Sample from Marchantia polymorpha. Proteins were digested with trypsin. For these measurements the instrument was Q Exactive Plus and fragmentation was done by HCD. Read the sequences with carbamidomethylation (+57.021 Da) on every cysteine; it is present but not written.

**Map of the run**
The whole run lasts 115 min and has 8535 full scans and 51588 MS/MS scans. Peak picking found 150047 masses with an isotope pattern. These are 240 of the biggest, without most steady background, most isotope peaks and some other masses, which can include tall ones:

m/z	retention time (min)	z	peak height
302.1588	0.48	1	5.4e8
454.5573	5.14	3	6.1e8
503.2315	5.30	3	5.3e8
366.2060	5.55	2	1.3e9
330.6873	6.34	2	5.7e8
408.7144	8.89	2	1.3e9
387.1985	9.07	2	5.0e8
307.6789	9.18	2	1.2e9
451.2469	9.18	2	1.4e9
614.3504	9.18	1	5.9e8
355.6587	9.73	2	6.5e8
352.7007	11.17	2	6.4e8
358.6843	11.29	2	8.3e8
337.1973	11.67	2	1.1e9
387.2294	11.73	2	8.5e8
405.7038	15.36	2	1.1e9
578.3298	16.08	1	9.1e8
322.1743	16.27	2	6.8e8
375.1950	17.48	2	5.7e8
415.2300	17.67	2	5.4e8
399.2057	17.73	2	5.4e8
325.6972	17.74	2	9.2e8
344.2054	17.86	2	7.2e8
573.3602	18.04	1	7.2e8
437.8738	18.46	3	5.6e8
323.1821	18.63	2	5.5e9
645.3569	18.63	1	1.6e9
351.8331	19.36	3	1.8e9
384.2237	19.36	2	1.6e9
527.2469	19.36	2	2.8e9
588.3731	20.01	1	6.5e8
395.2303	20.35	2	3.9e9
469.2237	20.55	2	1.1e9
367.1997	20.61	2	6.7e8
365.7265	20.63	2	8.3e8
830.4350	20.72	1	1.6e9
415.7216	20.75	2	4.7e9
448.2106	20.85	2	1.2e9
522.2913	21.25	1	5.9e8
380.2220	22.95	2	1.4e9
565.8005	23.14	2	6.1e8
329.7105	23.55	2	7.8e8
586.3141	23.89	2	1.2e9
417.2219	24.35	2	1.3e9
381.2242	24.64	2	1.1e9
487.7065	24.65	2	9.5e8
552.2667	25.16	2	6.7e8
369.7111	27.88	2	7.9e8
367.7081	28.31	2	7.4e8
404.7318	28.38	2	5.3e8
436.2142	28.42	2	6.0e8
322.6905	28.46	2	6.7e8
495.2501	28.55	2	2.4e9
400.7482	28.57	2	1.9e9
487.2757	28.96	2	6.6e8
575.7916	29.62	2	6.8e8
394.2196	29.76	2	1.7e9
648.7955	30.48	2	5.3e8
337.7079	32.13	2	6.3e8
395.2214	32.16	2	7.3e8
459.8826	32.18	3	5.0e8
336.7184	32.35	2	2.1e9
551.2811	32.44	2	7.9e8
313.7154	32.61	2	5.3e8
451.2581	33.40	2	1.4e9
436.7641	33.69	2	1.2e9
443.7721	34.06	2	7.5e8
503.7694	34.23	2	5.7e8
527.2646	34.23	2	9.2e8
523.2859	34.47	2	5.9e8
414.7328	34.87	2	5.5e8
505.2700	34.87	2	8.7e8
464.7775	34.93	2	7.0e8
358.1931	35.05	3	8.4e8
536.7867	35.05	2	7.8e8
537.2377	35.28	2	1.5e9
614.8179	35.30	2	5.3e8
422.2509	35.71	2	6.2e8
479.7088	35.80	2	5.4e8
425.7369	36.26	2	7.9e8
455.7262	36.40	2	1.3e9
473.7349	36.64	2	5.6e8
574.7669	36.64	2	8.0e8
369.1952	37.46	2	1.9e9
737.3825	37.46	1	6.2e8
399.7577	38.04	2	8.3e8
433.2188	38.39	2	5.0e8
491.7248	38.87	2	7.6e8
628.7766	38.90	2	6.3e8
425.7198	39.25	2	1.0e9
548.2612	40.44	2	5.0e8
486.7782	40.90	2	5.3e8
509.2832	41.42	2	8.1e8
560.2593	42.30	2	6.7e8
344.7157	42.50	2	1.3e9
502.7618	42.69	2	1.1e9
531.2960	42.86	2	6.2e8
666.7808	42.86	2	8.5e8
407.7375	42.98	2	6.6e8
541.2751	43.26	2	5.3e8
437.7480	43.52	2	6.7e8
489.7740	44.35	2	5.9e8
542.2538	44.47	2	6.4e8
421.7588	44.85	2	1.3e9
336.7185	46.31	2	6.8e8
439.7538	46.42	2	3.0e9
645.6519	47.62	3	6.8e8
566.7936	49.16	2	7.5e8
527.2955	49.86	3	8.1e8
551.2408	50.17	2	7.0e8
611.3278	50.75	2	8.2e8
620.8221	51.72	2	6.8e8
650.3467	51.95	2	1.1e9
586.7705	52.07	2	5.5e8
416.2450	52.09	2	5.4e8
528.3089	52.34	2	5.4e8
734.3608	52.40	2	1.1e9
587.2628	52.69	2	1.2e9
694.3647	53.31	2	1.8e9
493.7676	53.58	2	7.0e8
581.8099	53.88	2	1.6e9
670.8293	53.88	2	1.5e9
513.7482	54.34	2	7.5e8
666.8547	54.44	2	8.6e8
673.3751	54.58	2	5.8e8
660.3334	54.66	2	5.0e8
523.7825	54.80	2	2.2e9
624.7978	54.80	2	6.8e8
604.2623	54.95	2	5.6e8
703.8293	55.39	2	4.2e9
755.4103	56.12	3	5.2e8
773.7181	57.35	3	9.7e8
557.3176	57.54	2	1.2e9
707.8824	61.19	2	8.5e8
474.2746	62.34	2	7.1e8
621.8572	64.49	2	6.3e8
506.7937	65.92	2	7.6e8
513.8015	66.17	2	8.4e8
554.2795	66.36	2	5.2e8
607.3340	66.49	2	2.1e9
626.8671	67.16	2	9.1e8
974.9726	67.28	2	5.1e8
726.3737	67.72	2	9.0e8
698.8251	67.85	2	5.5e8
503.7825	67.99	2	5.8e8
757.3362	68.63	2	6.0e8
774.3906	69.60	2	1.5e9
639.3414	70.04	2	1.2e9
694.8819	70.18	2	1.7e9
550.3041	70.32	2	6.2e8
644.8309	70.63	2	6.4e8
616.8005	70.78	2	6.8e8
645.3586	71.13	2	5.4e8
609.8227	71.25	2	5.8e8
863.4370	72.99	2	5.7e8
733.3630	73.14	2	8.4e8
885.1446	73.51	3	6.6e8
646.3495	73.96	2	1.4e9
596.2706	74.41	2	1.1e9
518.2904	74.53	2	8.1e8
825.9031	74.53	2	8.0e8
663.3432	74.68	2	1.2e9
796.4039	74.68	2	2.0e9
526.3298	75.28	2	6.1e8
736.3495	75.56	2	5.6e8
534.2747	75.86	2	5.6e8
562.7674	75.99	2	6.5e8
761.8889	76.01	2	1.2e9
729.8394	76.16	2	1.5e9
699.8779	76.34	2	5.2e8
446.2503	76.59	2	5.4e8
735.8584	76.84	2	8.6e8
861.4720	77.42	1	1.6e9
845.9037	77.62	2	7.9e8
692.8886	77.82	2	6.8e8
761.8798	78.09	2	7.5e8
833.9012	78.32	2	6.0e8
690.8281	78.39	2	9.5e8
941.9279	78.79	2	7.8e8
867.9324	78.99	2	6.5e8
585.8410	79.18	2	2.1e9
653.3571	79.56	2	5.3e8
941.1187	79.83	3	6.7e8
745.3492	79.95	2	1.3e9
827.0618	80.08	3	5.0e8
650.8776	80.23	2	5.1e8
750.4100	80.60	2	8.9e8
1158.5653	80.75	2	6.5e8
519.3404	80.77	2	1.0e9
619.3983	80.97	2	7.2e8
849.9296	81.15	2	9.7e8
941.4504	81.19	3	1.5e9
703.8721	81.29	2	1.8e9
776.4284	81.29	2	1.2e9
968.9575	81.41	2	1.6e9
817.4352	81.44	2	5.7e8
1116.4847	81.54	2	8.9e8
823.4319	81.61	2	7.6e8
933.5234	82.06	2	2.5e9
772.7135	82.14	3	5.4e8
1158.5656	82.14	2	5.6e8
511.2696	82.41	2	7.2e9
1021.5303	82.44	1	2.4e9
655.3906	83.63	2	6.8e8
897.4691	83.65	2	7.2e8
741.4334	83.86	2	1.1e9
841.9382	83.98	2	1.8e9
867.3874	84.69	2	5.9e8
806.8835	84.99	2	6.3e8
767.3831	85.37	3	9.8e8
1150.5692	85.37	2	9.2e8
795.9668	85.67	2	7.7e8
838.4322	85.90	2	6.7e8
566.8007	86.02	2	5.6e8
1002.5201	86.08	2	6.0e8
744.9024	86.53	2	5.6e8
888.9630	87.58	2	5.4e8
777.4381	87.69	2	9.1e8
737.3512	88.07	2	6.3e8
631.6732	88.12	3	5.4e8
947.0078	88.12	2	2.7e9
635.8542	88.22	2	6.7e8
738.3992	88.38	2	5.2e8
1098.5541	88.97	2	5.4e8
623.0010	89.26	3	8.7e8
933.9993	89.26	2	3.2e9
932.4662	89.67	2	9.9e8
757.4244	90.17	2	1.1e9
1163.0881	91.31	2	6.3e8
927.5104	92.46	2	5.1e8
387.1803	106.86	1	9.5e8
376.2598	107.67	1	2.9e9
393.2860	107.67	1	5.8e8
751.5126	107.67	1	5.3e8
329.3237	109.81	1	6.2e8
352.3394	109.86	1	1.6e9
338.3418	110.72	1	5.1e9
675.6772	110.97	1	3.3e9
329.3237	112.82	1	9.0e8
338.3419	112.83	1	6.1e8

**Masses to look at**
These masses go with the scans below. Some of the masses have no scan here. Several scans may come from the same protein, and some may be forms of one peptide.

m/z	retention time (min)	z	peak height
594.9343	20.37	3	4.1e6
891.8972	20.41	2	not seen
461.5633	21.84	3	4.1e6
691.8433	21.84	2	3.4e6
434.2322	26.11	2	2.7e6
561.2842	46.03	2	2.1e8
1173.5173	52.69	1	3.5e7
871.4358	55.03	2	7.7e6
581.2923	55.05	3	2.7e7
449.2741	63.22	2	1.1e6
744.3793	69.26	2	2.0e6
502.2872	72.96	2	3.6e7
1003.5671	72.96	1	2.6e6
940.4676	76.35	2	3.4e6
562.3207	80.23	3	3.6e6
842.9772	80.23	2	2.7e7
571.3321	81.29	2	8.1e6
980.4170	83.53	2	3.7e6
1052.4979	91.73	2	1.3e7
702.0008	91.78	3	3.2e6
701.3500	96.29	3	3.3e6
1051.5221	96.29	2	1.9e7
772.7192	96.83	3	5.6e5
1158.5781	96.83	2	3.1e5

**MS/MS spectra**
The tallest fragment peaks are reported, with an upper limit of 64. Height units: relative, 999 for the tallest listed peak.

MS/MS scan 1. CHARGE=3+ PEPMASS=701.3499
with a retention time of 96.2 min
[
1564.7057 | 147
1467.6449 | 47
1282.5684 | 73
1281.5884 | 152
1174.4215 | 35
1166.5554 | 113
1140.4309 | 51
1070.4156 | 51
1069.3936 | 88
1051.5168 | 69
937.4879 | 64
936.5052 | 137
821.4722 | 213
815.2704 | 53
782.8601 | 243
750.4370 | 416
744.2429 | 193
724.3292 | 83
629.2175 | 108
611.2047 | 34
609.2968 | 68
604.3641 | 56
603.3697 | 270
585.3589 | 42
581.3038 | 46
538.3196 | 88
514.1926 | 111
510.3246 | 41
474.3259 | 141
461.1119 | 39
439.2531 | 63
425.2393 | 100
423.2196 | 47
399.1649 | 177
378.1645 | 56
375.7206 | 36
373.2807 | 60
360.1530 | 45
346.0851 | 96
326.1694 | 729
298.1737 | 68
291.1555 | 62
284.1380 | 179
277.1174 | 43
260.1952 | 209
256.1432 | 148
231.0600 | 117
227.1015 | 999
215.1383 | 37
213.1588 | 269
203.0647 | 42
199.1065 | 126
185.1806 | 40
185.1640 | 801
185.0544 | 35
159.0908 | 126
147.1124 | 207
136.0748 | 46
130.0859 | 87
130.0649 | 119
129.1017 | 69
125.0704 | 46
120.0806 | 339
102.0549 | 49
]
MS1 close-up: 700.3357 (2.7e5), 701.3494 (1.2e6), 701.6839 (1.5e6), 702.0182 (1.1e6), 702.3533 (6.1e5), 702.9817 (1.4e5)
Interpretation: VIPEVPWDDDDAFETILK
Conf.: 99%
Source protein: RNA helicase (AXG93_1923s1700, A0A176VDJ7)
Peaks accounted for: 147.11 = y1 | 260.20 = y2 | 373.28 = y3 | 474.33 = y4 | 603.37 = y5 | 750.44 = y6 | 375.72 = y6++ | 821.47 = y7 | 936.51 = y8 | 1467.64 = y12 | 1564.71 = y13 | 782.86 = y13++ | 213.16 = b2 | 439.25 = b4 | 538.32 = b5 | 1051.52 = b9 | 129.10 = y1-H2O | 130.09 = y1-NH3 | 585.36 = y5-H2O | 185.16 = a2 | 510.32 = a5 | 199.11 = internal PE-CO | 203.06 = internal DD-CO | 215.14 = internal TI | 227.10 = internal PE | 231.06 = internal DD | 256.14 = internal PW-CO | 277.12 = internal FE | 284.14 = internal PW | 326.17 = internal PEV | 346.09 = internal DDD | 360.15 = internal FET-H2O | 378.16 = internal FET | 399.16 = internal PWD | 423.22 = internal PEVP | 461.11 = internal DDDD | 514.19 = internal PWDD | 609.30 = internal PEVPW | 629.22 = internal PWDDD | 724.33 = internal PEVPWD | 744.24 = internal PWDDDD | 102.05 = imm E | 120.08 = imm F | 159.09 = imm W

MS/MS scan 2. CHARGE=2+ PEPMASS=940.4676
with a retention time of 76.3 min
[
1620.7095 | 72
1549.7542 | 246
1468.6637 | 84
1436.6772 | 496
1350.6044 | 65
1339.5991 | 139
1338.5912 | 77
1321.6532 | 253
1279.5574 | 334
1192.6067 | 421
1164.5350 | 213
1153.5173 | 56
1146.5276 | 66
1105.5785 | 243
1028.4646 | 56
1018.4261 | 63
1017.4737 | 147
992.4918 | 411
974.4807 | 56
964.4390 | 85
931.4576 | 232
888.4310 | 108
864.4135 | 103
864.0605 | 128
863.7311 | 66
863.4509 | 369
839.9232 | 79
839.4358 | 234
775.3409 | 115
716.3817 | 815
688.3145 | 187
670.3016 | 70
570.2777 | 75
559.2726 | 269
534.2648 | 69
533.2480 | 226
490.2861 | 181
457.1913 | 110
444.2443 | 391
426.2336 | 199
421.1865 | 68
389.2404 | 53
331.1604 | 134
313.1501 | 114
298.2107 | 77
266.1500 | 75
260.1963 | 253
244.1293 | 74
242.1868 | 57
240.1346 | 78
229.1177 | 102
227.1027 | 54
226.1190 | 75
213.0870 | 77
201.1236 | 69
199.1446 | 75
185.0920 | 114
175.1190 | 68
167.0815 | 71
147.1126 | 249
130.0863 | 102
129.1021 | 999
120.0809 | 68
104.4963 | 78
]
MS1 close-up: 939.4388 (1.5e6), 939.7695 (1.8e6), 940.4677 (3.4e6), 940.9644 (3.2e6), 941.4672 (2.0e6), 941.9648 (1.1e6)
Interpretation: SDKLDESIEFPETEIK
Conf.: 90%
Source protein: RNA helicase (AXG93_1923s1700, A0A176VDJ7)
Peaks accounted for: 147.11 = y1 | 260.20 = y2 | 389.24 = y3 | 490.29 = y4 | 716.38 = y6 | 863.45 = y7 | 992.49 = y8 | 1105.58 = y9 | 1192.61 = y10 | 1321.65 = y11 | 1436.68 = y12 | 1549.75 = y13 | 839.44 = y14++ | 331.16 = b3 | 444.24 = b4 | 559.27 = b5 | 688.31 = b6 | 775.34 = b7 | 888.43 = b8 | 1017.47 = b9 | 1164.54 = b10 | 129.10 = y1-H2O | 130.09 = y1-NH3 | 242.19 = y2-H2O | 974.48 = y8-H2O | 313.15 = b3-H2O | 426.23 = b4-H2O | 670.30 = b6-H2O | 1146.53 = b10-H2O | 931.46 = prec-H2O++ | 201.12 = internal SI | 227.10 = internal PE | 229.12 = internal LD | 244.13 = internal DK | 457.19 = internal PETE | 570.28 = internal PETEI | 120.08 = imm F

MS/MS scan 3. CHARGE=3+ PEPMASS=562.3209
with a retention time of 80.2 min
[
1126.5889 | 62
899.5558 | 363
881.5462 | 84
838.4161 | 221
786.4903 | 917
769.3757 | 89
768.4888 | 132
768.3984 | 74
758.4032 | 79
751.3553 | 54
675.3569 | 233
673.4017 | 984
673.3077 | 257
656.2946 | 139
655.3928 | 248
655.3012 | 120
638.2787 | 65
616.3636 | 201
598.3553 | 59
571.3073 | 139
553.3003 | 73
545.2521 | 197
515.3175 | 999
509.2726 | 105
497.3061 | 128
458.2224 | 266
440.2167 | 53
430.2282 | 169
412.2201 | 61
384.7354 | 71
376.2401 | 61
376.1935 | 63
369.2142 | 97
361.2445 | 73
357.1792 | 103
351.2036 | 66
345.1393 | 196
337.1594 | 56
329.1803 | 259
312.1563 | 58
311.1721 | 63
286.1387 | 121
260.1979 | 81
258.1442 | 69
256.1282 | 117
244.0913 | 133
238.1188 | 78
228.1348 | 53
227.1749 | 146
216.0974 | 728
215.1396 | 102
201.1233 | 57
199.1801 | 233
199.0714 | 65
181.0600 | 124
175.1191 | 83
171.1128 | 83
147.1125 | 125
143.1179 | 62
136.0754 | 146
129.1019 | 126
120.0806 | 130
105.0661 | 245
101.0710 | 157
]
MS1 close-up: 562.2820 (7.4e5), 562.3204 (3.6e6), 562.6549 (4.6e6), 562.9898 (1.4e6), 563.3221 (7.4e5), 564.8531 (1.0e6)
Interpretation: SQITDQIIIGTPGTLK
Conf.: 98%
Source protein: RNA helicase (AXG93_1923s1700, A0A176VDJ7)
Peaks accounted for: 147.11 = y1 | 260.20 = y2 | 361.24 = y3 | 515.32 = y5 | 616.36 = y6 | 899.56 = y9 | 216.10 = b2 | 329.18 = b3 | 430.23 = b4 | 545.25 = b5 | 673.31 = b6 | 129.10 = y1-H2O | 201.12 = y4-NH3++ | 497.31 = y5-H2O | 598.36 = y6-H2O | 384.74 = y8-H2O++ | 881.55 = y9-H2O | 199.07 = b2-NH3 | 311.17 = b3-H2O | 312.16 = b3-NH3 | 412.22 = b4-H2O | 655.30 = b6-H2O | 656.29 = b6-NH3 | 768.40 = b7-H2O | 769.38 = b7-NH3 | 143.12 = internal IG-CO | 171.11 = internal IG | 199.18 = internal II-CO | 215.14 = internal IT | 227.17 = internal II | 238.12 = internal GTP-H2O | 244.09 = internal DQ | 256.13 = internal GTP | 345.14 = internal TDQ | 369.21 = internal IGTP | 458.22 = internal QITD | 101.07 = imm Q

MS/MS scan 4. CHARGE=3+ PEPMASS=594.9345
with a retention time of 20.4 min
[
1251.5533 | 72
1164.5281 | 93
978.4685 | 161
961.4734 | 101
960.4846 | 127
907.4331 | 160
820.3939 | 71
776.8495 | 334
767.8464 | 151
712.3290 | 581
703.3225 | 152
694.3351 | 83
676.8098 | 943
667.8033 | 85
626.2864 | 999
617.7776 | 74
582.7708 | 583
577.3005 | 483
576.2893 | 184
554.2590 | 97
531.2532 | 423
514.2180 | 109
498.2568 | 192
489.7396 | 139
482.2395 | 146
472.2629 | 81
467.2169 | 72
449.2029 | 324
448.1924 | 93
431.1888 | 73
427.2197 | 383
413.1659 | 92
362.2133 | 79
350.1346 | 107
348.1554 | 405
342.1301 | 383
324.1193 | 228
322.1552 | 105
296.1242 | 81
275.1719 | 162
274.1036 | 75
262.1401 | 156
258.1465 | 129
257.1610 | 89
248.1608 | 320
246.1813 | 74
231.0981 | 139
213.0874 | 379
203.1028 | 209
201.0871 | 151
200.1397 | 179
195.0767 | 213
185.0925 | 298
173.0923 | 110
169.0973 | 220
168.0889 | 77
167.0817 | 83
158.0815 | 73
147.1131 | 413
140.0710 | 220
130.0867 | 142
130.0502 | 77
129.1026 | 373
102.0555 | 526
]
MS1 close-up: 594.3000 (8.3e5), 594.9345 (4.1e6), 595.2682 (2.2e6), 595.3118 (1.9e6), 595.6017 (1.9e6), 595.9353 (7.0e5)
Interpretation: ETEATSGEASMREEQK
Conf.: 99%
Source protein: Peptidase C14 caspase domain-containing protein (AXG93_3340s1220, A0A176VUH5)
Peaks accounted for: 147.11 = y1 | 275.17 = y2 | 820.39 = y6 | 907.43 = y7 | 978.47 = y8 | 489.74 = y8++ | 554.26 = y9++ | 1164.53 = y10 | 582.77 = y10++ | 626.29 = y11++ | 676.81 = y12++ | 712.33 = y13++ | 776.85 = y14++ | 231.10 = b2 | 129.10 = y1-H2O | 130.09 = y1-NH3 | 257.16 = y2-H2O | 258.15 = y2-NH3 | 617.78 = y11-NH3++ | 667.80 = y12-H2O++ | 703.32 = y13-H2O++ | 767.85 = y14-H2O++ | 213.09 = b2-H2O | 342.13 = b3-H2O | 413.17 = b4-H2O | 514.22 = b5-H2O | 102.06 = a1 | 203.10 = a2 | 173.09 = internal AT | 201.09 = internal EA | 274.10 = internal SGE

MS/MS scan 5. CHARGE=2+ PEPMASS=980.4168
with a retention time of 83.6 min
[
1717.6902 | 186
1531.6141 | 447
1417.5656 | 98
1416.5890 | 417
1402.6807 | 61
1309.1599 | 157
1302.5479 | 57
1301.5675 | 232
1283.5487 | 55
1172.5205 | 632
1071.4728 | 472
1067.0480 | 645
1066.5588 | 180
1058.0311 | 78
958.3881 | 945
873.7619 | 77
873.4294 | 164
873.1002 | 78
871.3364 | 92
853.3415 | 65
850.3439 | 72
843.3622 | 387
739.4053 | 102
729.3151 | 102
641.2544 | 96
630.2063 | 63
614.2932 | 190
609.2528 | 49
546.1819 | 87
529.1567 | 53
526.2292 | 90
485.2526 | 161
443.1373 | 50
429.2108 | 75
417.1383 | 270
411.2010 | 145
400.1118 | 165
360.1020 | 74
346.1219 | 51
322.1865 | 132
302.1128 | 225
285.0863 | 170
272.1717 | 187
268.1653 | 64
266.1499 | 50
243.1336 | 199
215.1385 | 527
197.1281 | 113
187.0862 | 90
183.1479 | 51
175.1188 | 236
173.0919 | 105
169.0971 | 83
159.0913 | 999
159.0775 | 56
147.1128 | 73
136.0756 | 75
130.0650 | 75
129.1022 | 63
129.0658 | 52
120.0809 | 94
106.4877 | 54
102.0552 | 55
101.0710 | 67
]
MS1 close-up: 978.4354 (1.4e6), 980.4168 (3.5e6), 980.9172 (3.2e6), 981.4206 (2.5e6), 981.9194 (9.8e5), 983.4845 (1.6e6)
Interpretation: EIWDDETIDNDEYFR
Conf.: 99%
Source protein: Peptidase C14 caspase domain-containing protein (AXG93_3340s1220, A0A176VUH5)
Peaks accounted for: 175.12 = y1 | 322.19 = y2 | 485.25 = y3 | 614.29 = y4 | 729.32 = y5 | 843.36 = y6 | 958.39 = y7 | 1071.47 = y8 | 1172.52 = y9 | 1301.57 = y10 | 1416.59 = y11 | 1531.61 = y12 | 1717.69 = y13 | 243.13 = b2 | 429.21 = b3 | 1283.55 = y10-H2O | 850.34 = y13-H2O++ | 411.20 = b3-H2O | 526.23 = b4-H2O | 641.25 = b5-H2O | 102.06 = a1 | 215.14 = a2 | 302.11 = internal WD | 346.12 = internal DET | 360.10 = internal DDE | 417.14 = internal WDD | 546.18 = internal WDDE | 120.08 = imm F | 136.08 = imm Y | 159.09 = imm W

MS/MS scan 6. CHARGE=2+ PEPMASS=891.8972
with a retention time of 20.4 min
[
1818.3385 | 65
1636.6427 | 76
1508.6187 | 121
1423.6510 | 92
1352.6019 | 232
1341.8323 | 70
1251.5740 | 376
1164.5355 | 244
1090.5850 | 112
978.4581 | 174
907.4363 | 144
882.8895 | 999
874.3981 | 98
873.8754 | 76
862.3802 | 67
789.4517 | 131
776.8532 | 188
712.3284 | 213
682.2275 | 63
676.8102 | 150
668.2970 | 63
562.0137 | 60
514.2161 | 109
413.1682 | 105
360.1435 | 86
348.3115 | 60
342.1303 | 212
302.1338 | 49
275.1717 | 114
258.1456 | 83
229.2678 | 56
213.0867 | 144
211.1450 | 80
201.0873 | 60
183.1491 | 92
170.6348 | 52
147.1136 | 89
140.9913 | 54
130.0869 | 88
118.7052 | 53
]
Same neutral mass as scan 4, in a different charge state and at about the same time. The peaks in common include that scan's y1, y2, y7, y8, y10, y12++, y13++ and y14++.
Interpretation: ETEATSGEASMREEQK
Conf.: 99%
Source protein: Peptidase C14 caspase domain-containing protein (AXG93_3340s1220, A0A176VUH5)
Peaks accounted for: 147.11 = y1 | 275.17 = y2 | 907.44 = y7 | 978.46 = y8 | 1164.54 = y10 | 1251.57 = y11 | 1352.60 = y12 | 676.81 = y12++ | 1423.65 = y13 | 712.33 = y13++ | 776.85 = y14++ | 360.14 = b3 | 1508.62 = b14 | 130.09 = y1-NH3 | 258.15 = y2-NH3 | 668.30 = y12-NH3++ | 213.09 = b2-H2O | 342.13 = b3-H2O | 413.17 = b4-H2O | 514.22 = b5-H2O | 882.89 = prec-H2O++ | 201.09 = internal EA | 302.13 = internal TEA

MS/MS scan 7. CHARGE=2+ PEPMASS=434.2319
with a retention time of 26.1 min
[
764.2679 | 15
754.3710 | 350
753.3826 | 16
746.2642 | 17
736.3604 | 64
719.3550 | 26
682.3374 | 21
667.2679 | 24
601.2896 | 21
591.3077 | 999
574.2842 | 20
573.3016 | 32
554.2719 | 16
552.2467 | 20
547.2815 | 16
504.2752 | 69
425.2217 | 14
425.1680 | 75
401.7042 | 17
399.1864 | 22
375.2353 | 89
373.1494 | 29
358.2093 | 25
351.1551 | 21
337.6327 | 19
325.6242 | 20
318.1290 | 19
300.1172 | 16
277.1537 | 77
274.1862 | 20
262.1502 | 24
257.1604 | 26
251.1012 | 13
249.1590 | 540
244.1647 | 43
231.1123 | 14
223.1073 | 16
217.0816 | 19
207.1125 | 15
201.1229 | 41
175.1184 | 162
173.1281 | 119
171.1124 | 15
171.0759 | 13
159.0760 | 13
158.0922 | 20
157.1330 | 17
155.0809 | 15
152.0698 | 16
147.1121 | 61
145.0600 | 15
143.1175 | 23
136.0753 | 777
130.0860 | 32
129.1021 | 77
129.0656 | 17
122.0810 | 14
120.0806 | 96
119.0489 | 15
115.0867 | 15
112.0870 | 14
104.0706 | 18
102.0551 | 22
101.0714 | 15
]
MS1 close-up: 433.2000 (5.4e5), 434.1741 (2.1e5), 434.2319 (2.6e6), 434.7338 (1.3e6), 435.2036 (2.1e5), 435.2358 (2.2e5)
Interpretation: LYSETVR
Conf.: 99%
Source protein: Germin-like protein (MARPO_0008s0175, A0A2R6XMU5)
Peaks accounted for: 175.12 = y1 | 274.19 = y2 | 375.24 = y3 | 504.28 = y4 | 591.31 = y5 | 754.37 = y6 | 277.15 = b2 | 158.09 = y1-NH3 | 257.16 = y2-NH3 | 358.21 = y3-NH3 | 573.30 = y5-H2O | 574.28 = y5-NH3 | 736.36 = y6-H2O | 249.16 = a2 | 425.22 = prec-H2O++ | 173.13 = internal TV-CO | 201.12 = internal TV | 217.08 = internal SE | 223.11 = internal YS-CO | 251.10 = internal YS | 300.12 = internal SET-H2O | 318.13 = internal SET | 102.06 = imm E | 112.09 = imm R-NH3 | 136.08 = imm Y

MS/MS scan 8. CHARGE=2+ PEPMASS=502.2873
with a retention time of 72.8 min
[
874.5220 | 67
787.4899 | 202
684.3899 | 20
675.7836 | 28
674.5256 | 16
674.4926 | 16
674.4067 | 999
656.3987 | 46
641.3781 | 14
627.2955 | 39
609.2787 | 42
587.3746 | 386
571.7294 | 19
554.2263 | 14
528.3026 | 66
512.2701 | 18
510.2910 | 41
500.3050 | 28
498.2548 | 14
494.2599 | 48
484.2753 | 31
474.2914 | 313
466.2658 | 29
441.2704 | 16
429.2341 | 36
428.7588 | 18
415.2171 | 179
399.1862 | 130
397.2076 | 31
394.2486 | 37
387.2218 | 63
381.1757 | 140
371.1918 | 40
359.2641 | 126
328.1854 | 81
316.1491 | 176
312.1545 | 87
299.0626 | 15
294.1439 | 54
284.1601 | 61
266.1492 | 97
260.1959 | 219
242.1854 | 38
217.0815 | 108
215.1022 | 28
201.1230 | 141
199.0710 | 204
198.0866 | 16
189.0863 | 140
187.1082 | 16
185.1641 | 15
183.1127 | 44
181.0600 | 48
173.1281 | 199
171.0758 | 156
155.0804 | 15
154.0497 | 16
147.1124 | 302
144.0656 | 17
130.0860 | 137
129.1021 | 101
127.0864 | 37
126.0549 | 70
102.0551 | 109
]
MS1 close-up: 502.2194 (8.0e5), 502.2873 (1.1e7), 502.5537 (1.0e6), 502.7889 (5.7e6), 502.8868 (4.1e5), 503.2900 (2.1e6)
Interpretation: ESLSLDVIK
Conf.: 99%
Source protein: RNA helicase (AXG93_1923s1700, A0A176VDJ7)
Peaks accounted for: 147.11 = y1 | 260.20 = y2 | 359.26 = y3 | 474.29 = y4 | 587.37 = y5 | 674.41 = y6 | 787.49 = y7 | 394.25 = y7++ | 874.52 = y8 | 217.08 = b2 | 129.10 = y1-H2O | 130.09 = y1-NH3 | 242.19 = y2-H2O | 656.40 = y6-H2O | 428.76 = y8-H2O++ | 199.07 = b2-H2O | 312.15 = b3-H2O | 399.19 = b4-H2O | 512.27 = b5-H2O | 627.30 = b6-H2O | 102.06 = a1 | 189.09 = a2 | 173.13 = internal SL-CO | 183.11 = internal SL-H2O | 187.11 = internal DV-CO | 201.12 = internal SL | 215.10 = internal DV | 316.15 = internal SLD | 328.19 = internal LDV | 415.22 = internal SLDV | 429.23 = internal LSLD | 441.27 = internal LDVI

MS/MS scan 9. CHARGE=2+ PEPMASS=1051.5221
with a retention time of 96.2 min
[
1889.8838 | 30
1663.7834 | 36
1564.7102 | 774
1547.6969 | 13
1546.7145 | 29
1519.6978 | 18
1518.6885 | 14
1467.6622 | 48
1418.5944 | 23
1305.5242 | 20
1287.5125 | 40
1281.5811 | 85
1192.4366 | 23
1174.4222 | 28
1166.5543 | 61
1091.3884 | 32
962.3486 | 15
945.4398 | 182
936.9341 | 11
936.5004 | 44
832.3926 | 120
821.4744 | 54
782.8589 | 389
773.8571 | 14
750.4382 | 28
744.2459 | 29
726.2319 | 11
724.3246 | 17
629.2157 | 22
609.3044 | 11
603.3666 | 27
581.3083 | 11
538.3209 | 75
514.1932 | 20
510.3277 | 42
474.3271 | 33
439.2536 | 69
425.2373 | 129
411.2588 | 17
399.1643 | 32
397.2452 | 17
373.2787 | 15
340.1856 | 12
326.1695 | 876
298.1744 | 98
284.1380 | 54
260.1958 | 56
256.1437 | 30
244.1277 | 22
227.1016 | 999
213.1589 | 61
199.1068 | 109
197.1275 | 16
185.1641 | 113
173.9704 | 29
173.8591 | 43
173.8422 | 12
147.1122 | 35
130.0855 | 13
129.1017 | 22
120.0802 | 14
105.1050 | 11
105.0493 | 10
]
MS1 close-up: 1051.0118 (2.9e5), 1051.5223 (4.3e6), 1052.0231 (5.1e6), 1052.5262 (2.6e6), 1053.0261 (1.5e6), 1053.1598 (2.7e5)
The same neutral mass as scan 1, in a different charge state and at about the same time. The peaks in common include scan 1's y3, y4, y5, y6, y7, y12, y13 and y13++.
Interpretation: VIPEVPWDDDDAFETILK
Conf.: 99%
Source protein: RNA helicase (AXG93_1923s1700, A0A176VDJ7)
Peaks accounted for: 147.11 = y1 | 260.20 = y2 | 373.28 = y3 | 474.33 = y4 | 603.37 = y5 | 750.44 = y6 | 821.47 = y7 | 1467.66 = y12 | 1564.71 = y13 | 782.86 = y13++ | 1663.78 = y14 | 832.39 = y14++ | 1889.88 = y16 | 945.44 = y16++ | 213.16 = b2 | 439.25 = b4 | 538.32 = b5 | 129.10 = y1-H2O | 130.09 = y1-NH3 | 1547.70 = y13-NH3 | 773.86 = y13-H2O++ | 936.93 = y16-NH3++ | 185.16 = a2 | 411.26 = a4 | 510.33 = a5 | 197.13 = internal VP | 199.11 = internal PE-CO | 227.10 = internal PE | 256.14 = internal PW-CO | 284.14 = internal PW | 326.17 = internal PEV | 340.19 = internal IPE | 399.16 = internal PWD | 514.19 = internal PWDD | 609.30 = internal PEVPW | 629.22 = internal PWDDD | 724.32 = internal PEVPWD | 744.25 = internal PWDDDD | 120.08 = imm F

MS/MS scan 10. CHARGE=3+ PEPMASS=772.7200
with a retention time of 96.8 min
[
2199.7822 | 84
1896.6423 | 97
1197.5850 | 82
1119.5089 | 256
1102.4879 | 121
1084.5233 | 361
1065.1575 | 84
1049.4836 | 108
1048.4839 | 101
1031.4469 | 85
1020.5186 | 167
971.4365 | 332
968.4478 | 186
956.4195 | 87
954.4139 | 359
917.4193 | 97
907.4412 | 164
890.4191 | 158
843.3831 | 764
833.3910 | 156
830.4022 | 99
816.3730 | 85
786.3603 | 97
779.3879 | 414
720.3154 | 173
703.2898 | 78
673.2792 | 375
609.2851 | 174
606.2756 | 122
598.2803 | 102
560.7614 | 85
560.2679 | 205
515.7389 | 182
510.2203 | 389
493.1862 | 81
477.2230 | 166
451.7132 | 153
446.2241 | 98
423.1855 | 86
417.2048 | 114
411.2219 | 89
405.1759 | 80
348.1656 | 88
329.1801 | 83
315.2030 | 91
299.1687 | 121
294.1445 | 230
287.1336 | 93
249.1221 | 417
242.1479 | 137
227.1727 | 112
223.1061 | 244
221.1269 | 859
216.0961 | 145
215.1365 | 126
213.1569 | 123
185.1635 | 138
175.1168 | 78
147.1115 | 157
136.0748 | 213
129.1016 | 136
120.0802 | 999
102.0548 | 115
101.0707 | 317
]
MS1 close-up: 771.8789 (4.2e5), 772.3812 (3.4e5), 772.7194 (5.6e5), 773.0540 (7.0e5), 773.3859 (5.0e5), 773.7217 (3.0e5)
Interpretation: TFEDLNLSQALLQGLYSEM(ox)K
Conf.: 99%
Source protein: RNA helicase (AXG93_1923s1700, A0A176VDJ7)
Peaks accounted for: 147.11 = y1 | 294.14 = y2 | 423.19 = y3 | 510.22 = y4 | 673.28 = y5 | 786.36 = y6 | 843.38 = y7 | 971.44 = y8 | 1084.52 = y9 | 249.12 = b2 | 493.19 = b4 | 606.28 = b5 | 720.32 = b6 | 833.39 = b7 | 1048.48 = b9 | 1119.51 = b10 | 129.10 = y1-H2O | 405.18 = y3-H2O | 609.29 = y5-CH4SO | 779.39 = y7-CH4SO | 907.44 = y8-CH4SO | 954.41 = y8-NH3 | 477.22 = y8-H2O++ | 1020.52 = y9-CH4SO | 703.29 = b6-NH3 | 816.37 = b7-NH3 | 1031.45 = b9-NH3 | 1102.49 = b10-NH3 | 221.13 = a2 | 216.10 = internal SQ | 227.17 = internal LL | 242.15 = internal LQ | 287.13 = internal SQA | 299.17 = internal LQG | 329.18 = internal LSQ | 101.07 = imm Q | 102.05 = imm E | 120.08 = imm F | 136.07 = imm Y | 1049.48 = b9 M+1

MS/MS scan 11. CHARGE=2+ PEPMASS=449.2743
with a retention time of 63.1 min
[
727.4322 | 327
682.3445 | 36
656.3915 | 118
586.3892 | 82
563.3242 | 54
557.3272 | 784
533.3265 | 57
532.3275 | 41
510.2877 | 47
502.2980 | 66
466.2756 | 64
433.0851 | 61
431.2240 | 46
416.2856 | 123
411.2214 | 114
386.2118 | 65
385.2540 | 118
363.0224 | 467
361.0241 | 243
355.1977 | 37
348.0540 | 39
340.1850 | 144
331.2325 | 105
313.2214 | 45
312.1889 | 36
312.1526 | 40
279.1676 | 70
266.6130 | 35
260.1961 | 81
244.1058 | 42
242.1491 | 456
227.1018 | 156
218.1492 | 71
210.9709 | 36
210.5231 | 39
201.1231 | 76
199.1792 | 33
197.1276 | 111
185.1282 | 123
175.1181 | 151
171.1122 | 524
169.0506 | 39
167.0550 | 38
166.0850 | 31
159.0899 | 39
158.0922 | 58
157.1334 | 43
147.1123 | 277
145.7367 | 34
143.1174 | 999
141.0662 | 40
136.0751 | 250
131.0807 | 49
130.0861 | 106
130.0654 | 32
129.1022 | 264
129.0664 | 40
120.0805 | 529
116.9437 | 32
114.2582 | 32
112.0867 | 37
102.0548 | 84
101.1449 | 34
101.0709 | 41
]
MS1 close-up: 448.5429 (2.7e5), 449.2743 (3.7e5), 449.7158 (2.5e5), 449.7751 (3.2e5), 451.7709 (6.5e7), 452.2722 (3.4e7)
Interpretation: GLAVPELAK
Conf.: 90%
Source protein: Uncharacterized protein (AXG93_3756s1090, A0A176VGN0)
Peaks accounted for: 147.11 = y1 | 218.15 = y2 | 331.23 = y3 | 557.33 = y5 | 279.17 = y5++ | 656.39 = y6 | 727.43 = y7 | 171.11 = b2 | 242.15 = b3 | 129.10 = y1-H2O | 130.09 = y1-NH3 | 201.12 = y2-NH3 | 313.22 = y3-H2O | 143.12 = a2 | 157.13 = internal LA-CO | 185.13 = internal LA | 197.13 = internal VP | 227.10 = internal PE | 340.19 = internal PEL | 411.22 = internal PELA | 102.05 = imm E

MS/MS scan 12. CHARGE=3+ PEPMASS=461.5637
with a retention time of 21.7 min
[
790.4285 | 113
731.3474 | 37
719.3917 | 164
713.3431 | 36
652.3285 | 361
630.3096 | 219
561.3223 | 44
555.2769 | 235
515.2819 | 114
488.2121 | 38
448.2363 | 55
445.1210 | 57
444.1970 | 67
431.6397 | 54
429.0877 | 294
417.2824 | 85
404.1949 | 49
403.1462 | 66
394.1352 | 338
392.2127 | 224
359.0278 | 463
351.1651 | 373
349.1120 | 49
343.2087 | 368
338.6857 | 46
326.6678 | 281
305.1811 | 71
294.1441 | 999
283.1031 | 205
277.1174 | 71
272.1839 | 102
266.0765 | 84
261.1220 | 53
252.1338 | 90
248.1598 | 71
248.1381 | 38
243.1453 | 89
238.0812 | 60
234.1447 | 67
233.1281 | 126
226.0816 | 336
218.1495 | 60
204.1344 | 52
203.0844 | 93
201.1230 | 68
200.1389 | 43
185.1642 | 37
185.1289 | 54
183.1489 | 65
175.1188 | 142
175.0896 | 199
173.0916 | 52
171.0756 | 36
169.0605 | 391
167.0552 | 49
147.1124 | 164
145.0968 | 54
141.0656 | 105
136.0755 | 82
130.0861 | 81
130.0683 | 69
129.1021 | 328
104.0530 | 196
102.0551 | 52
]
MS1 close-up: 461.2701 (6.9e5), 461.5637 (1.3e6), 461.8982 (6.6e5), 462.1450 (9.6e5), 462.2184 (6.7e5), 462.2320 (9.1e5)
Interpretation: KVTADDTPYSSAK
Conf.: 99%
Source protein: RNA helicase (AXG93_1923s1700, A0A176VDJ7)
Peaks accounted for: 147.11 = y1 | 218.15 = y2 | 305.18 = y3 | 392.21 = y4 | 555.28 = y5 | 652.33 = y6 | 326.67 = y6++ | 515.28 = b5 | 630.31 = b6 | 129.10 = y1-H2O | 130.09 = y1-NH3 | 200.14 = y2-H2O | 201.12 = y2-NH3 | 713.34 = b7-H2O | 403.15 = internal TADD | 136.08 = imm Y

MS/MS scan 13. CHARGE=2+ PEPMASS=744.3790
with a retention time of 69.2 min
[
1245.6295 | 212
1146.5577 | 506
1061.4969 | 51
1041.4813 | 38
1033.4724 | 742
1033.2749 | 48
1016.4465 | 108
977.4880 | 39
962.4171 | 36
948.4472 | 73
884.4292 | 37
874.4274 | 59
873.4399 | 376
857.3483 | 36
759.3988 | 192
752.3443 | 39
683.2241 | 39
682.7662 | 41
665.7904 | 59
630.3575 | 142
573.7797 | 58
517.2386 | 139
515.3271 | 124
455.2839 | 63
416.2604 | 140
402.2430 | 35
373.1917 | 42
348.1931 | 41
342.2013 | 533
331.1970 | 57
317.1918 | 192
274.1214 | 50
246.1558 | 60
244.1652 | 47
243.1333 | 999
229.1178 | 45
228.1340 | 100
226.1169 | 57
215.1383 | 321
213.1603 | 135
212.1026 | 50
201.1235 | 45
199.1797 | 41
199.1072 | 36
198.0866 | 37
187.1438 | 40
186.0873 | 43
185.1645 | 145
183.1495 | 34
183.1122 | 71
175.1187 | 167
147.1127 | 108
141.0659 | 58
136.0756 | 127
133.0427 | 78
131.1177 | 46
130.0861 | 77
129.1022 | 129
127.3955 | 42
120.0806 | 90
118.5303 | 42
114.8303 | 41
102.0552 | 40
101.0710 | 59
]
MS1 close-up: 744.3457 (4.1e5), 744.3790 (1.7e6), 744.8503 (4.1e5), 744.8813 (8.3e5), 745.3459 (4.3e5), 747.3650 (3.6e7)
Interpretation: LEVLCNEDVVAAR
Conf.: 99%
Source protein: Uncharacterized protein (AXG93_3756s1090, A0A176VGN0)
Peaks accounted for: 175.12 = y1 | 246.16 = y2 | 317.19 = y3 | 416.26 = y4 | 515.33 = y5 | 630.36 = y6 | 759.40 = y7 | 873.44 = y8 | 1033.47 = y9 | 517.24 = y9++ | 1146.56 = y10 | 573.78 = y10++ | 1245.63 = y11 | 243.13 = b2 | 342.20 = b3 | 455.28 = b4 | 1016.45 = y9-NH3 | 215.14 = a2 | 185.16 = internal VL-CO | 201.12 = internal EV-CO | 213.16 = internal VL | 229.12 = internal EV | 274.12 = internal LC | 373.19 = internal VLC | 102.06 = imm E | 133.04 = imm C(cam)

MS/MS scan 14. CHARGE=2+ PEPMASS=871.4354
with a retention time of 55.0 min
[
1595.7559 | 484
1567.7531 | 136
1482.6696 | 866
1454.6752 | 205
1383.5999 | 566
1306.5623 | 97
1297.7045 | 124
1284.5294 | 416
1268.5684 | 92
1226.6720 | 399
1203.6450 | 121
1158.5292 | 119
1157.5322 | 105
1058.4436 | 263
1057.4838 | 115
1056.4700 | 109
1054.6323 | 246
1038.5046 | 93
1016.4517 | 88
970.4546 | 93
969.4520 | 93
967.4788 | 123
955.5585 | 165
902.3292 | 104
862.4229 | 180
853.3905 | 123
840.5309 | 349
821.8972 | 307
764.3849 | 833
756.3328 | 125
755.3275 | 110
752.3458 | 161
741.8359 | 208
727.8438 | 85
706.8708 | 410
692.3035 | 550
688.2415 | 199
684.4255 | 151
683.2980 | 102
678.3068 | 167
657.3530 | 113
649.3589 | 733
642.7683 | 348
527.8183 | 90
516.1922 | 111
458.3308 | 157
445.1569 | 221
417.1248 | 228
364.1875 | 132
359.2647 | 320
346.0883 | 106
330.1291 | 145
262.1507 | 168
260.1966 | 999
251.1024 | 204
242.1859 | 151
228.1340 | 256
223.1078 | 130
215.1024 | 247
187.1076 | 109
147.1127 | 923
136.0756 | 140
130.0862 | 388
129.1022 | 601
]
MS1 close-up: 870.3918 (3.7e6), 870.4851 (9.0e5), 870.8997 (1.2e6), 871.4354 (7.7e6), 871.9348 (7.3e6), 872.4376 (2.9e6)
Interpretation: VDDDAGDVDRPEVVLK
Conf.: 99%
Source protein: RNA helicase (AXG93_1923s1700, A0A176VDJ7)
Peaks accounted for: 147.11 = y1 | 260.20 = y2 | 359.26 = y3 | 458.33 = y4 | 684.43 = y6 | 840.53 = y7 | 955.56 = y8 | 1054.63 = y9 | 527.82 = y9++ | 1226.67 = y11 | 1297.70 = y12 | 649.36 = y12++ | 706.87 = y13++ | 764.38 = y14++ | 821.90 = y15++ | 215.10 = b2 | 330.13 = b3 | 445.16 = b4 | 516.19 = b5 | 688.24 = b7 | 902.33 = b9 | 1058.44 = b10 | 1284.53 = b12 | 642.77 = b12++ | 1383.60 = b13 | 692.30 = b13++ | 1482.67 = b14 | 741.84 = b14++ | 1595.76 = b15 | 129.10 = y1-H2O | 130.09 = y1-NH3 | 242.19 = y2-H2O | 683.30 = b13-H2O++ | 187.11 = a2 | 1454.68 = a14 | 1567.75 = a15 | 862.42 = prec-H2O++ | 346.09 = internal DDD | 417.12 = internal DDDA

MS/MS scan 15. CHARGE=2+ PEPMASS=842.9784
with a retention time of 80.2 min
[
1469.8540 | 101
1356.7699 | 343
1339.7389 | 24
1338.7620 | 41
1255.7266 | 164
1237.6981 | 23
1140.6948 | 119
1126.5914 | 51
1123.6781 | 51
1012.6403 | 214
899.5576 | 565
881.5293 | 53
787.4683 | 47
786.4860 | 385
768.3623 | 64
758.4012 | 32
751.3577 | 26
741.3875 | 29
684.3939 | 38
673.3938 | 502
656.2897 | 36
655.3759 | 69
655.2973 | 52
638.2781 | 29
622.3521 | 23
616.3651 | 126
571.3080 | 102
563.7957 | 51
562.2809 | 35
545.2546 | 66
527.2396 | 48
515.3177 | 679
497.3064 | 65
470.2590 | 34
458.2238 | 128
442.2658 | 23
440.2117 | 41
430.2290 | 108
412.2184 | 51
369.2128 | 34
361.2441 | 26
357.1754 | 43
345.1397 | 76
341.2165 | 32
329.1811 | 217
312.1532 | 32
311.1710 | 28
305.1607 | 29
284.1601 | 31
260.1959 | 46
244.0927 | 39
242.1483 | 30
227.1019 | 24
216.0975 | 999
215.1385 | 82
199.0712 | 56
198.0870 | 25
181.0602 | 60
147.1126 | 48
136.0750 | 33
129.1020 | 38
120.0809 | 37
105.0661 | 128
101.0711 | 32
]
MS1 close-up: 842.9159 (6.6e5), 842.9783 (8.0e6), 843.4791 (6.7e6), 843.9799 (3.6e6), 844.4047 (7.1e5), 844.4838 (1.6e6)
Same neutral mass as scan 3, in a different charge state and at about the same time. The peaks in common include that scan's b4, b5, y1, y2, y3, y5, y6 and y9.
Interpretation: SQITDQIIIGTPGTLK
Conf.: 99%
Source protein: RNA helicase (AXG93_1923s1700, A0A176VDJ7)
Peaks accounted for: 147.11 = y1 | 260.20 = y2 | 361.24 = y3 | 515.32 = y5 | 616.37 = y6 | 899.56 = y9 | 1012.64 = y10 | 1140.69 = y11 | 1255.73 = y12 | 1356.77 = y13 | 1469.85 = y14 | 216.10 = b2 | 329.18 = b3 | 430.23 = b4 | 545.25 = b5 | 129.10 = y1-H2O | 497.31 = y5-H2O | 655.38 = y7-H2O | 1123.68 = y11-NH3 | 1338.76 = y13-H2O | 1339.74 = y13-NH3 | 198.09 = b2-H2O | 199.07 = b2-NH3 | 311.17 = b3-H2O | 312.15 = b3-NH3 | 412.22 = b4-H2O | 527.24 = b5-H2O | 655.30 = b6-H2O | 656.29 = b6-NH3 | 215.14 = internal IT | 242.15 = internal QI | 244.09 = internal DQ | 345.14 = internal TDQ | 357.18 = internal DQI | 369.21 = internal IGTP | 458.22 = internal QITD | 470.26 = internal DQII | 101.07 = imm Q

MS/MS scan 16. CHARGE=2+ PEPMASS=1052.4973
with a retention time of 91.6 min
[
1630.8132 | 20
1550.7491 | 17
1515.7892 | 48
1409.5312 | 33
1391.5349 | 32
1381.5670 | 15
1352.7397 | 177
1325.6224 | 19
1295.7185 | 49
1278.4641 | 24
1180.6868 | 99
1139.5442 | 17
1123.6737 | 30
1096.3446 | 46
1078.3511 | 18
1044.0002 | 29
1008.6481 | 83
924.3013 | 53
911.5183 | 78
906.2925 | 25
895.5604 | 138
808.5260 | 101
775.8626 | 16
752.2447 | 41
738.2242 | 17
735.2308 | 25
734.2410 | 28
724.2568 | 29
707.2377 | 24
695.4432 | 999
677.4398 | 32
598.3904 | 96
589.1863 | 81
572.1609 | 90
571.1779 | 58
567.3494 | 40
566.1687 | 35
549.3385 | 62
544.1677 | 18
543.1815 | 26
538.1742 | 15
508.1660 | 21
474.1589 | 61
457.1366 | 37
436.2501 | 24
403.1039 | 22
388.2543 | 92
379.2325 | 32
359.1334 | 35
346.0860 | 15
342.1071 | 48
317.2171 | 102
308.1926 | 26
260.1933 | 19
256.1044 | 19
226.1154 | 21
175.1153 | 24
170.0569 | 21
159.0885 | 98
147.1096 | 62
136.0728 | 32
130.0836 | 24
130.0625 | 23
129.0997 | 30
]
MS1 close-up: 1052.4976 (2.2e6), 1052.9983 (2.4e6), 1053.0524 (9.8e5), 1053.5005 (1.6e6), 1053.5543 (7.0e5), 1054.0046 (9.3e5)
Interpretation: WGDDDYGDGDLSLPPLAGLK
Conf.: 99%
Source protein: RNA helicase (AXG93_1923s1700, A0A176VDJ7)
Peaks accounted for: 260.19 = y2 | 317.22 = y3 | 388.25 = y4 | 598.39 = y6 | 695.44 = y7 | 808.53 = y8 | 895.56 = y9 | 1008.65 = y10 | 1123.67 = y11 | 1180.69 = y12 | 1295.72 = y13 | 1352.74 = y14 | 1515.79 = y15 | 1630.81 = y16 | 359.13 = b3 | 474.16 = b4 | 589.19 = b5 | 752.24 = b6 | 924.30 = b8 | 1096.34 = b10 | 1409.53 = b13 | 571.18 = b5-H2O | 734.24 = b6-H2O | 906.29 = b8-H2O | 1278.46 = b12-H2O | 1391.53 = b13-H2O | 724.26 = a6 | 346.09 = internal DDD | 379.23 = internal PPLA | 549.34 = internal PPLAGL | 136.07 = imm Y

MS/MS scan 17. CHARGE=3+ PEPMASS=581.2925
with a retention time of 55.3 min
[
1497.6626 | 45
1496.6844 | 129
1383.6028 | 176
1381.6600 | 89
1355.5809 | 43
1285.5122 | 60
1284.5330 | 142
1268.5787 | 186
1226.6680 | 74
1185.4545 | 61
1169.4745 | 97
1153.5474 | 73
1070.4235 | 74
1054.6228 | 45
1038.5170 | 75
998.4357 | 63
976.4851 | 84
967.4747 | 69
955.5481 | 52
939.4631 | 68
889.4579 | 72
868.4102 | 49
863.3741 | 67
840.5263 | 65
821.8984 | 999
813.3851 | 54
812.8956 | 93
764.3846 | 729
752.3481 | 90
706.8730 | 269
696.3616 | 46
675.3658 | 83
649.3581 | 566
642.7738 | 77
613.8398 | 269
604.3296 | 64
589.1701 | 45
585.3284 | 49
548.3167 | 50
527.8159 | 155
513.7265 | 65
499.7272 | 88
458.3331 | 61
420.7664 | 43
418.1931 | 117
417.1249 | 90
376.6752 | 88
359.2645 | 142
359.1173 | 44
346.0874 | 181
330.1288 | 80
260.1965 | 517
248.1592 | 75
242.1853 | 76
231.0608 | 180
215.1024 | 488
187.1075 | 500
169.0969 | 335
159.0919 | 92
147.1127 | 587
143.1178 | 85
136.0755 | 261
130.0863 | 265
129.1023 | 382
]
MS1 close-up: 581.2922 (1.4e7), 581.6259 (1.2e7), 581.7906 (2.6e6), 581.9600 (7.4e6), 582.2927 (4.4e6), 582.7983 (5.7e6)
The same neutral mass as scan 14, at another charge and at about the same time. Recurring here: that scan's y8, y9, y9++, y11, y12++, y13++, y14++ and y15++.
Interpretation: VDDDAGDVDRPEVVLK
Conf.: 99%
Source protein: RNA helicase (AXG93_1923s1700, A0A176VDJ7)
Peaks accounted for: 147.11 = y1 | 260.20 = y2 | 359.26 = y3 | 458.33 = y4 | 840.53 = y7 | 420.77 = y7++ | 955.55 = y8 | 1054.62 = y9 | 527.82 = y9++ | 585.33 = y10++ | 1226.67 = y11 | 613.84 = y11++ | 649.36 = y12++ | 706.87 = y13++ | 764.38 = y14++ | 821.90 = y15++ | 215.10 = b2 | 330.13 = b3 | 1284.53 = b12 | 642.77 = b12++ | 1383.60 = b13 | 129.10 = y1-H2O | 130.09 = y1-NH3 | 242.19 = y2-H2O | 812.90 = y15-H2O++ | 813.39 = y15-NH3++ | 187.11 = a2 | 231.06 = internal DD | 346.09 = internal DDD | 359.12 = internal DDAG | 417.12 = internal DDDA

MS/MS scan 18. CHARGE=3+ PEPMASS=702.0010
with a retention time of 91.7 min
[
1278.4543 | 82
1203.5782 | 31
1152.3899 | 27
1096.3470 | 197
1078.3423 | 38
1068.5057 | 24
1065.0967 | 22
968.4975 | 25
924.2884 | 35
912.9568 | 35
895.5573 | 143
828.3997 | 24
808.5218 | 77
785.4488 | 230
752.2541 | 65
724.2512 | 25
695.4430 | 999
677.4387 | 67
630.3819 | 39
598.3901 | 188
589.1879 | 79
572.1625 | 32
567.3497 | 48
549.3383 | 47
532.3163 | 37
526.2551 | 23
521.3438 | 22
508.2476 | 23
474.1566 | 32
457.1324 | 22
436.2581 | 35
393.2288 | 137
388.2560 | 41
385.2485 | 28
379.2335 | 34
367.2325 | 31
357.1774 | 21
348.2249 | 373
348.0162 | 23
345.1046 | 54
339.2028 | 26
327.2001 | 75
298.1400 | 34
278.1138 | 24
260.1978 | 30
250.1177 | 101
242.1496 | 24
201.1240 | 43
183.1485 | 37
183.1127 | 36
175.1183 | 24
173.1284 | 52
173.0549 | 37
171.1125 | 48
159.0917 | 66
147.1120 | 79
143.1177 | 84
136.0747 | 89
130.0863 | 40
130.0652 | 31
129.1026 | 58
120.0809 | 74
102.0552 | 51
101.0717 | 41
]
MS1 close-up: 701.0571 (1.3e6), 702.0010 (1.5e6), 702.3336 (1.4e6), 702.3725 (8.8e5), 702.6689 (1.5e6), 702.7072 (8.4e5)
The same neutral mass as scan 16, at another charge and at about the same time. Shared peaks include scan 16's b8, b10, y2, y4, y6, y7, y8 and y9.
Interpretation: WGDDDYGDGDLSLPPLAGLK
Conf.: 99%
Source protein: RNA helicase (AXG93_1923s1700, A0A176VDJ7)
Peaks accounted for: 147.11 = y1 | 260.20 = y2 | 388.26 = y4 | 598.39 = y6 | 695.44 = y7 | 348.22 = y7++ | 808.52 = y8 | 895.56 = y9 | 474.16 = b4 | 589.19 = b5 | 752.25 = b6 | 924.29 = b8 | 1096.35 = b10 | 129.10 = y1-H2O | 130.09 = y1-NH3 | 1078.34 = b10-H2O | 1278.45 = b12-H2O | 724.25 = a6 | 143.12 = internal GL-CO | 171.11 = internal GL | 173.05 = internal GD | 173.13 = internal LS-CO | 183.11 = internal LS-H2O | 201.12 = internal LS | 242.15 = internal LAG | 339.20 = internal PLAG | 345.10 = internal GDGD | 379.23 = internal PPLA | 549.34 = internal PPLAGL | 136.07 = imm Y | 159.09 = imm W

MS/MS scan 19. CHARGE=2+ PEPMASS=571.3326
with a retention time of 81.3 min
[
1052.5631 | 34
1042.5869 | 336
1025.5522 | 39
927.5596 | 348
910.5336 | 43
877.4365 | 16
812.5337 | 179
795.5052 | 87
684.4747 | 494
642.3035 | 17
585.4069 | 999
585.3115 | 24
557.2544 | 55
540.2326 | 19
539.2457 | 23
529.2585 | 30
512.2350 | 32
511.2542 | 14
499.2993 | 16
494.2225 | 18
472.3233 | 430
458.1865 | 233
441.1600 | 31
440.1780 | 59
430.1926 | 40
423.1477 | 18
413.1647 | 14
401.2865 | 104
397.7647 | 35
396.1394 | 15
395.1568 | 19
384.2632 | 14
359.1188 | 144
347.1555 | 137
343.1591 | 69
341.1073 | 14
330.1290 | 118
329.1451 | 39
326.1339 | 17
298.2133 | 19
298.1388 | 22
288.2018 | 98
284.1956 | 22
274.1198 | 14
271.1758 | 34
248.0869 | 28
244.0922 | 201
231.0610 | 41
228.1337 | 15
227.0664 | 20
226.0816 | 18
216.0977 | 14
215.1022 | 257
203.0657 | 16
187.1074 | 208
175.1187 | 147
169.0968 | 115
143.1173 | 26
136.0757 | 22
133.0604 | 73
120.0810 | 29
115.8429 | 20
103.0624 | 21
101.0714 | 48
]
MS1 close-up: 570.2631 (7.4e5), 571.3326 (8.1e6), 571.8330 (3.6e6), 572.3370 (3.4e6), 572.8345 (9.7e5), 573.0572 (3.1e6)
Interpretation: VDDQVIALLR
Conf.: 99%
Source protein: Germin-like protein (MARPO_0008s0175, A0A2R6XMU5)
Peaks accounted for: 175.12 = y1 | 288.20 = y2 | 401.29 = y3 | 472.32 = y4 | 585.41 = y5 | 684.47 = y6 | 812.53 = y7 | 927.56 = y8 | 1042.59 = y9 | 215.10 = b2 | 330.13 = b3 | 458.19 = b4 | 557.25 = b5 | 271.18 = y2-NH3 | 384.26 = y3-NH3 | 795.51 = y7-NH3 | 910.53 = y8-NH3 | 1025.55 = y9-NH3 | 440.18 = b4-H2O | 441.16 = b4-NH3 | 539.25 = b5-H2O | 540.23 = b5-NH3 | 187.11 = a2 | 430.19 = a4 | 529.26 = a5 | 203.07 = internal DD-CO | 216.10 = internal DQ-CO | 228.13 = internal QV | 231.06 = internal DD | 244.09 = internal DQ | 284.20 = internal VIA | 298.21 = internal IAL | 343.16 = internal DQV | 359.12 = internal DDQ | 101.07 = imm Q

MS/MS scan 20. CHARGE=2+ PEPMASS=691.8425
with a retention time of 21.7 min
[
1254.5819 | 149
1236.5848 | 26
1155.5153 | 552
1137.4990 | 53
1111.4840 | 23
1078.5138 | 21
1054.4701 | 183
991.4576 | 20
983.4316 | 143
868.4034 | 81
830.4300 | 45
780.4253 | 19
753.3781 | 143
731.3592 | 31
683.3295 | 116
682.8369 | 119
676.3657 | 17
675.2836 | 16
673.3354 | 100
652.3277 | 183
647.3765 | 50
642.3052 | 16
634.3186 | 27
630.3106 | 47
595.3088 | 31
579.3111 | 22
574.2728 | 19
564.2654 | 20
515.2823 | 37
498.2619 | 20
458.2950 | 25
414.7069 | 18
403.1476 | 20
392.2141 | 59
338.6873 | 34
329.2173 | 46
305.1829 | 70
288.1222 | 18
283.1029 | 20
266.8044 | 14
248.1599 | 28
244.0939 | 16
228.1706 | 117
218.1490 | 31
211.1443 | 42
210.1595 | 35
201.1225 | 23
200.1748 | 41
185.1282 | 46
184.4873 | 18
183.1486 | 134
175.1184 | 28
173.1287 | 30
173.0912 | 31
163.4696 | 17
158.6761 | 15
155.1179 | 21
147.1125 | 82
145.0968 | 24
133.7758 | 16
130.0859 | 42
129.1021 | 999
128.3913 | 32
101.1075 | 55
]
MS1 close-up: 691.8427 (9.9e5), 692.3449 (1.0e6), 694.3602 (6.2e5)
Same neutral mass as scan 12, in a different charge state and at about the same time. Shared peaks include that scan's b5, b6, y1, y2, y3, y4 and y6.
Interpretation: KVTADDTPYSSAK
Conf.: 99%
Source protein: RNA helicase (AXG93_1923s1700, A0A176VDJ7)
Peaks accounted for: 147.11 = y1 | 218.15 = y2 | 305.18 = y3 | 392.21 = y4 | 652.33 = y6 | 753.38 = y7 | 868.40 = y8 | 983.43 = y9 | 1054.47 = y10 | 1155.52 = y11 | 1254.58 = y12 | 228.17 = b2 | 329.22 = b3 | 515.28 = b5 | 630.31 = b6 | 731.36 = b7 | 414.71 = b8++ | 1078.51 = b10 | 1236.58 = b12 | 129.10 = y1-H2O | 130.09 = y1-NH3 | 201.12 = y2-NH3 | 634.32 = y6-H2O | 1137.50 = y11-H2O | 210.16 = b2-H2O | 211.14 = b2-NH3 | 498.26 = b5-NH3 | 574.27 = b11-H2O++ | 101.11 = a1 | 200.17 = a2 | 682.84 = prec-H2O++ | 683.33 = prec-NH3++ | 145.10 = internal TA-CO | 173.09 = internal TA | 403.15 = internal TADD

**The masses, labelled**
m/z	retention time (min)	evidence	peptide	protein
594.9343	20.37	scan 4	ETEATSGEASMREEQK	Peptidase C14 caspase domain-containing protein (A0A176VUH5)
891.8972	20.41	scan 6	ETEATSGEASMREEQK	Peptidase C14 caspase domain-containing protein (A0A176VUH5)
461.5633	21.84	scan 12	KVTADDTPYSSAK	RNA helicase (A0A176VDJ7)
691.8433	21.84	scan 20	KVTADDTPYSSAK	RNA helicase (A0A176VDJ7)
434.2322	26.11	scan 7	LYSETVR	Germin-like protein (A0A2R6XMU5)
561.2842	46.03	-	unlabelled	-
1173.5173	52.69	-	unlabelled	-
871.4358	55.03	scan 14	VDDDAGDVDRPEVVLK	RNA helicase (A0A176VDJ7)
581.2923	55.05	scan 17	VDDDAGDVDRPEVVLK	RNA helicase (A0A176VDJ7)
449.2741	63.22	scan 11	GLAVPELAK	Uncharacterized protein (A0A176VGN0)
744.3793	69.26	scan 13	LEVLCNEDVVAAR	Uncharacterized protein (A0A176VGN0)
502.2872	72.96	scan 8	ESLSLDVIK	RNA helicase (A0A176VDJ7)
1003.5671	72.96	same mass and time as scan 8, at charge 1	ESLSLDVIK	RNA helicase (A0A176VDJ7)
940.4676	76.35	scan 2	SDKLDESIEFPETEIK	RNA helicase (A0A176VDJ7)
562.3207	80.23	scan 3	SQITDQIIIGTPGTLK	RNA helicase (A0A176VDJ7)
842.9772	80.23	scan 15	SQITDQIIIGTPGTLK	RNA helicase (A0A176VDJ7)
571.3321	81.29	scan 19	VDDQVIALLR	Germin-like protein (A0A2R6XMU5)
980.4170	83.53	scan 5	EIWDDETIDNDEYFR	Peptidase C14 caspase domain-containing protein (A0A176VUH5)
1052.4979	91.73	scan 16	WGDDDYGDGDLSLPPLAGLK	RNA helicase (A0A176VDJ7)
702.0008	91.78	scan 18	WGDDDYGDGDLSLPPLAGLK	RNA helicase (A0A176VDJ7)
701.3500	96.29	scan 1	VIPEVPWDDDDAFETILK	RNA helicase (A0A176VDJ7)
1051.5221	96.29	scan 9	VIPEVPWDDDDAFETILK	RNA helicase (A0A176VDJ7)
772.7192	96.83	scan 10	TFEDLNLSQALLQGLYSEM(ox)K	RNA helicase (A0A176VDJ7)
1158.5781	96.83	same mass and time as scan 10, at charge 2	TFEDLNLSQALLQGLYSEM(ox)K	RNA helicase (A0A176VDJ7)

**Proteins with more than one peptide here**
- Scans 1, 2, 3, 8, 9, 10, 12, 14, 15, 16, 17, 18 and 20: 8 peptides of RNA helicase (AXG93_1923s1700, A0A176VDJ7). These scans cover residues 80-164, 264-279, 360-368 and 526-543 of its 548 residues.
- Scans 4, 5 and 6: 2 peptides of Peptidase C14 caspase domain-containing protein (AXG93_3340s1220, A0A176VUH5). These scans cover residues 175-190 and 270-284 of its 393 residues.
- Scans 7 and 19: 2 peptides of Germin-like protein (MARPO_0008s0175, A0A2R6XMU5). These scans cover residues 127-133 and 192-201 of its 210 residues.
- Scans 11 and 13: 2 peptides of Uncharacterized protein (AXG93_3756s1090, A0A176VGN0). These scans cover residues 182-190 and 333-345 of its 665 residues.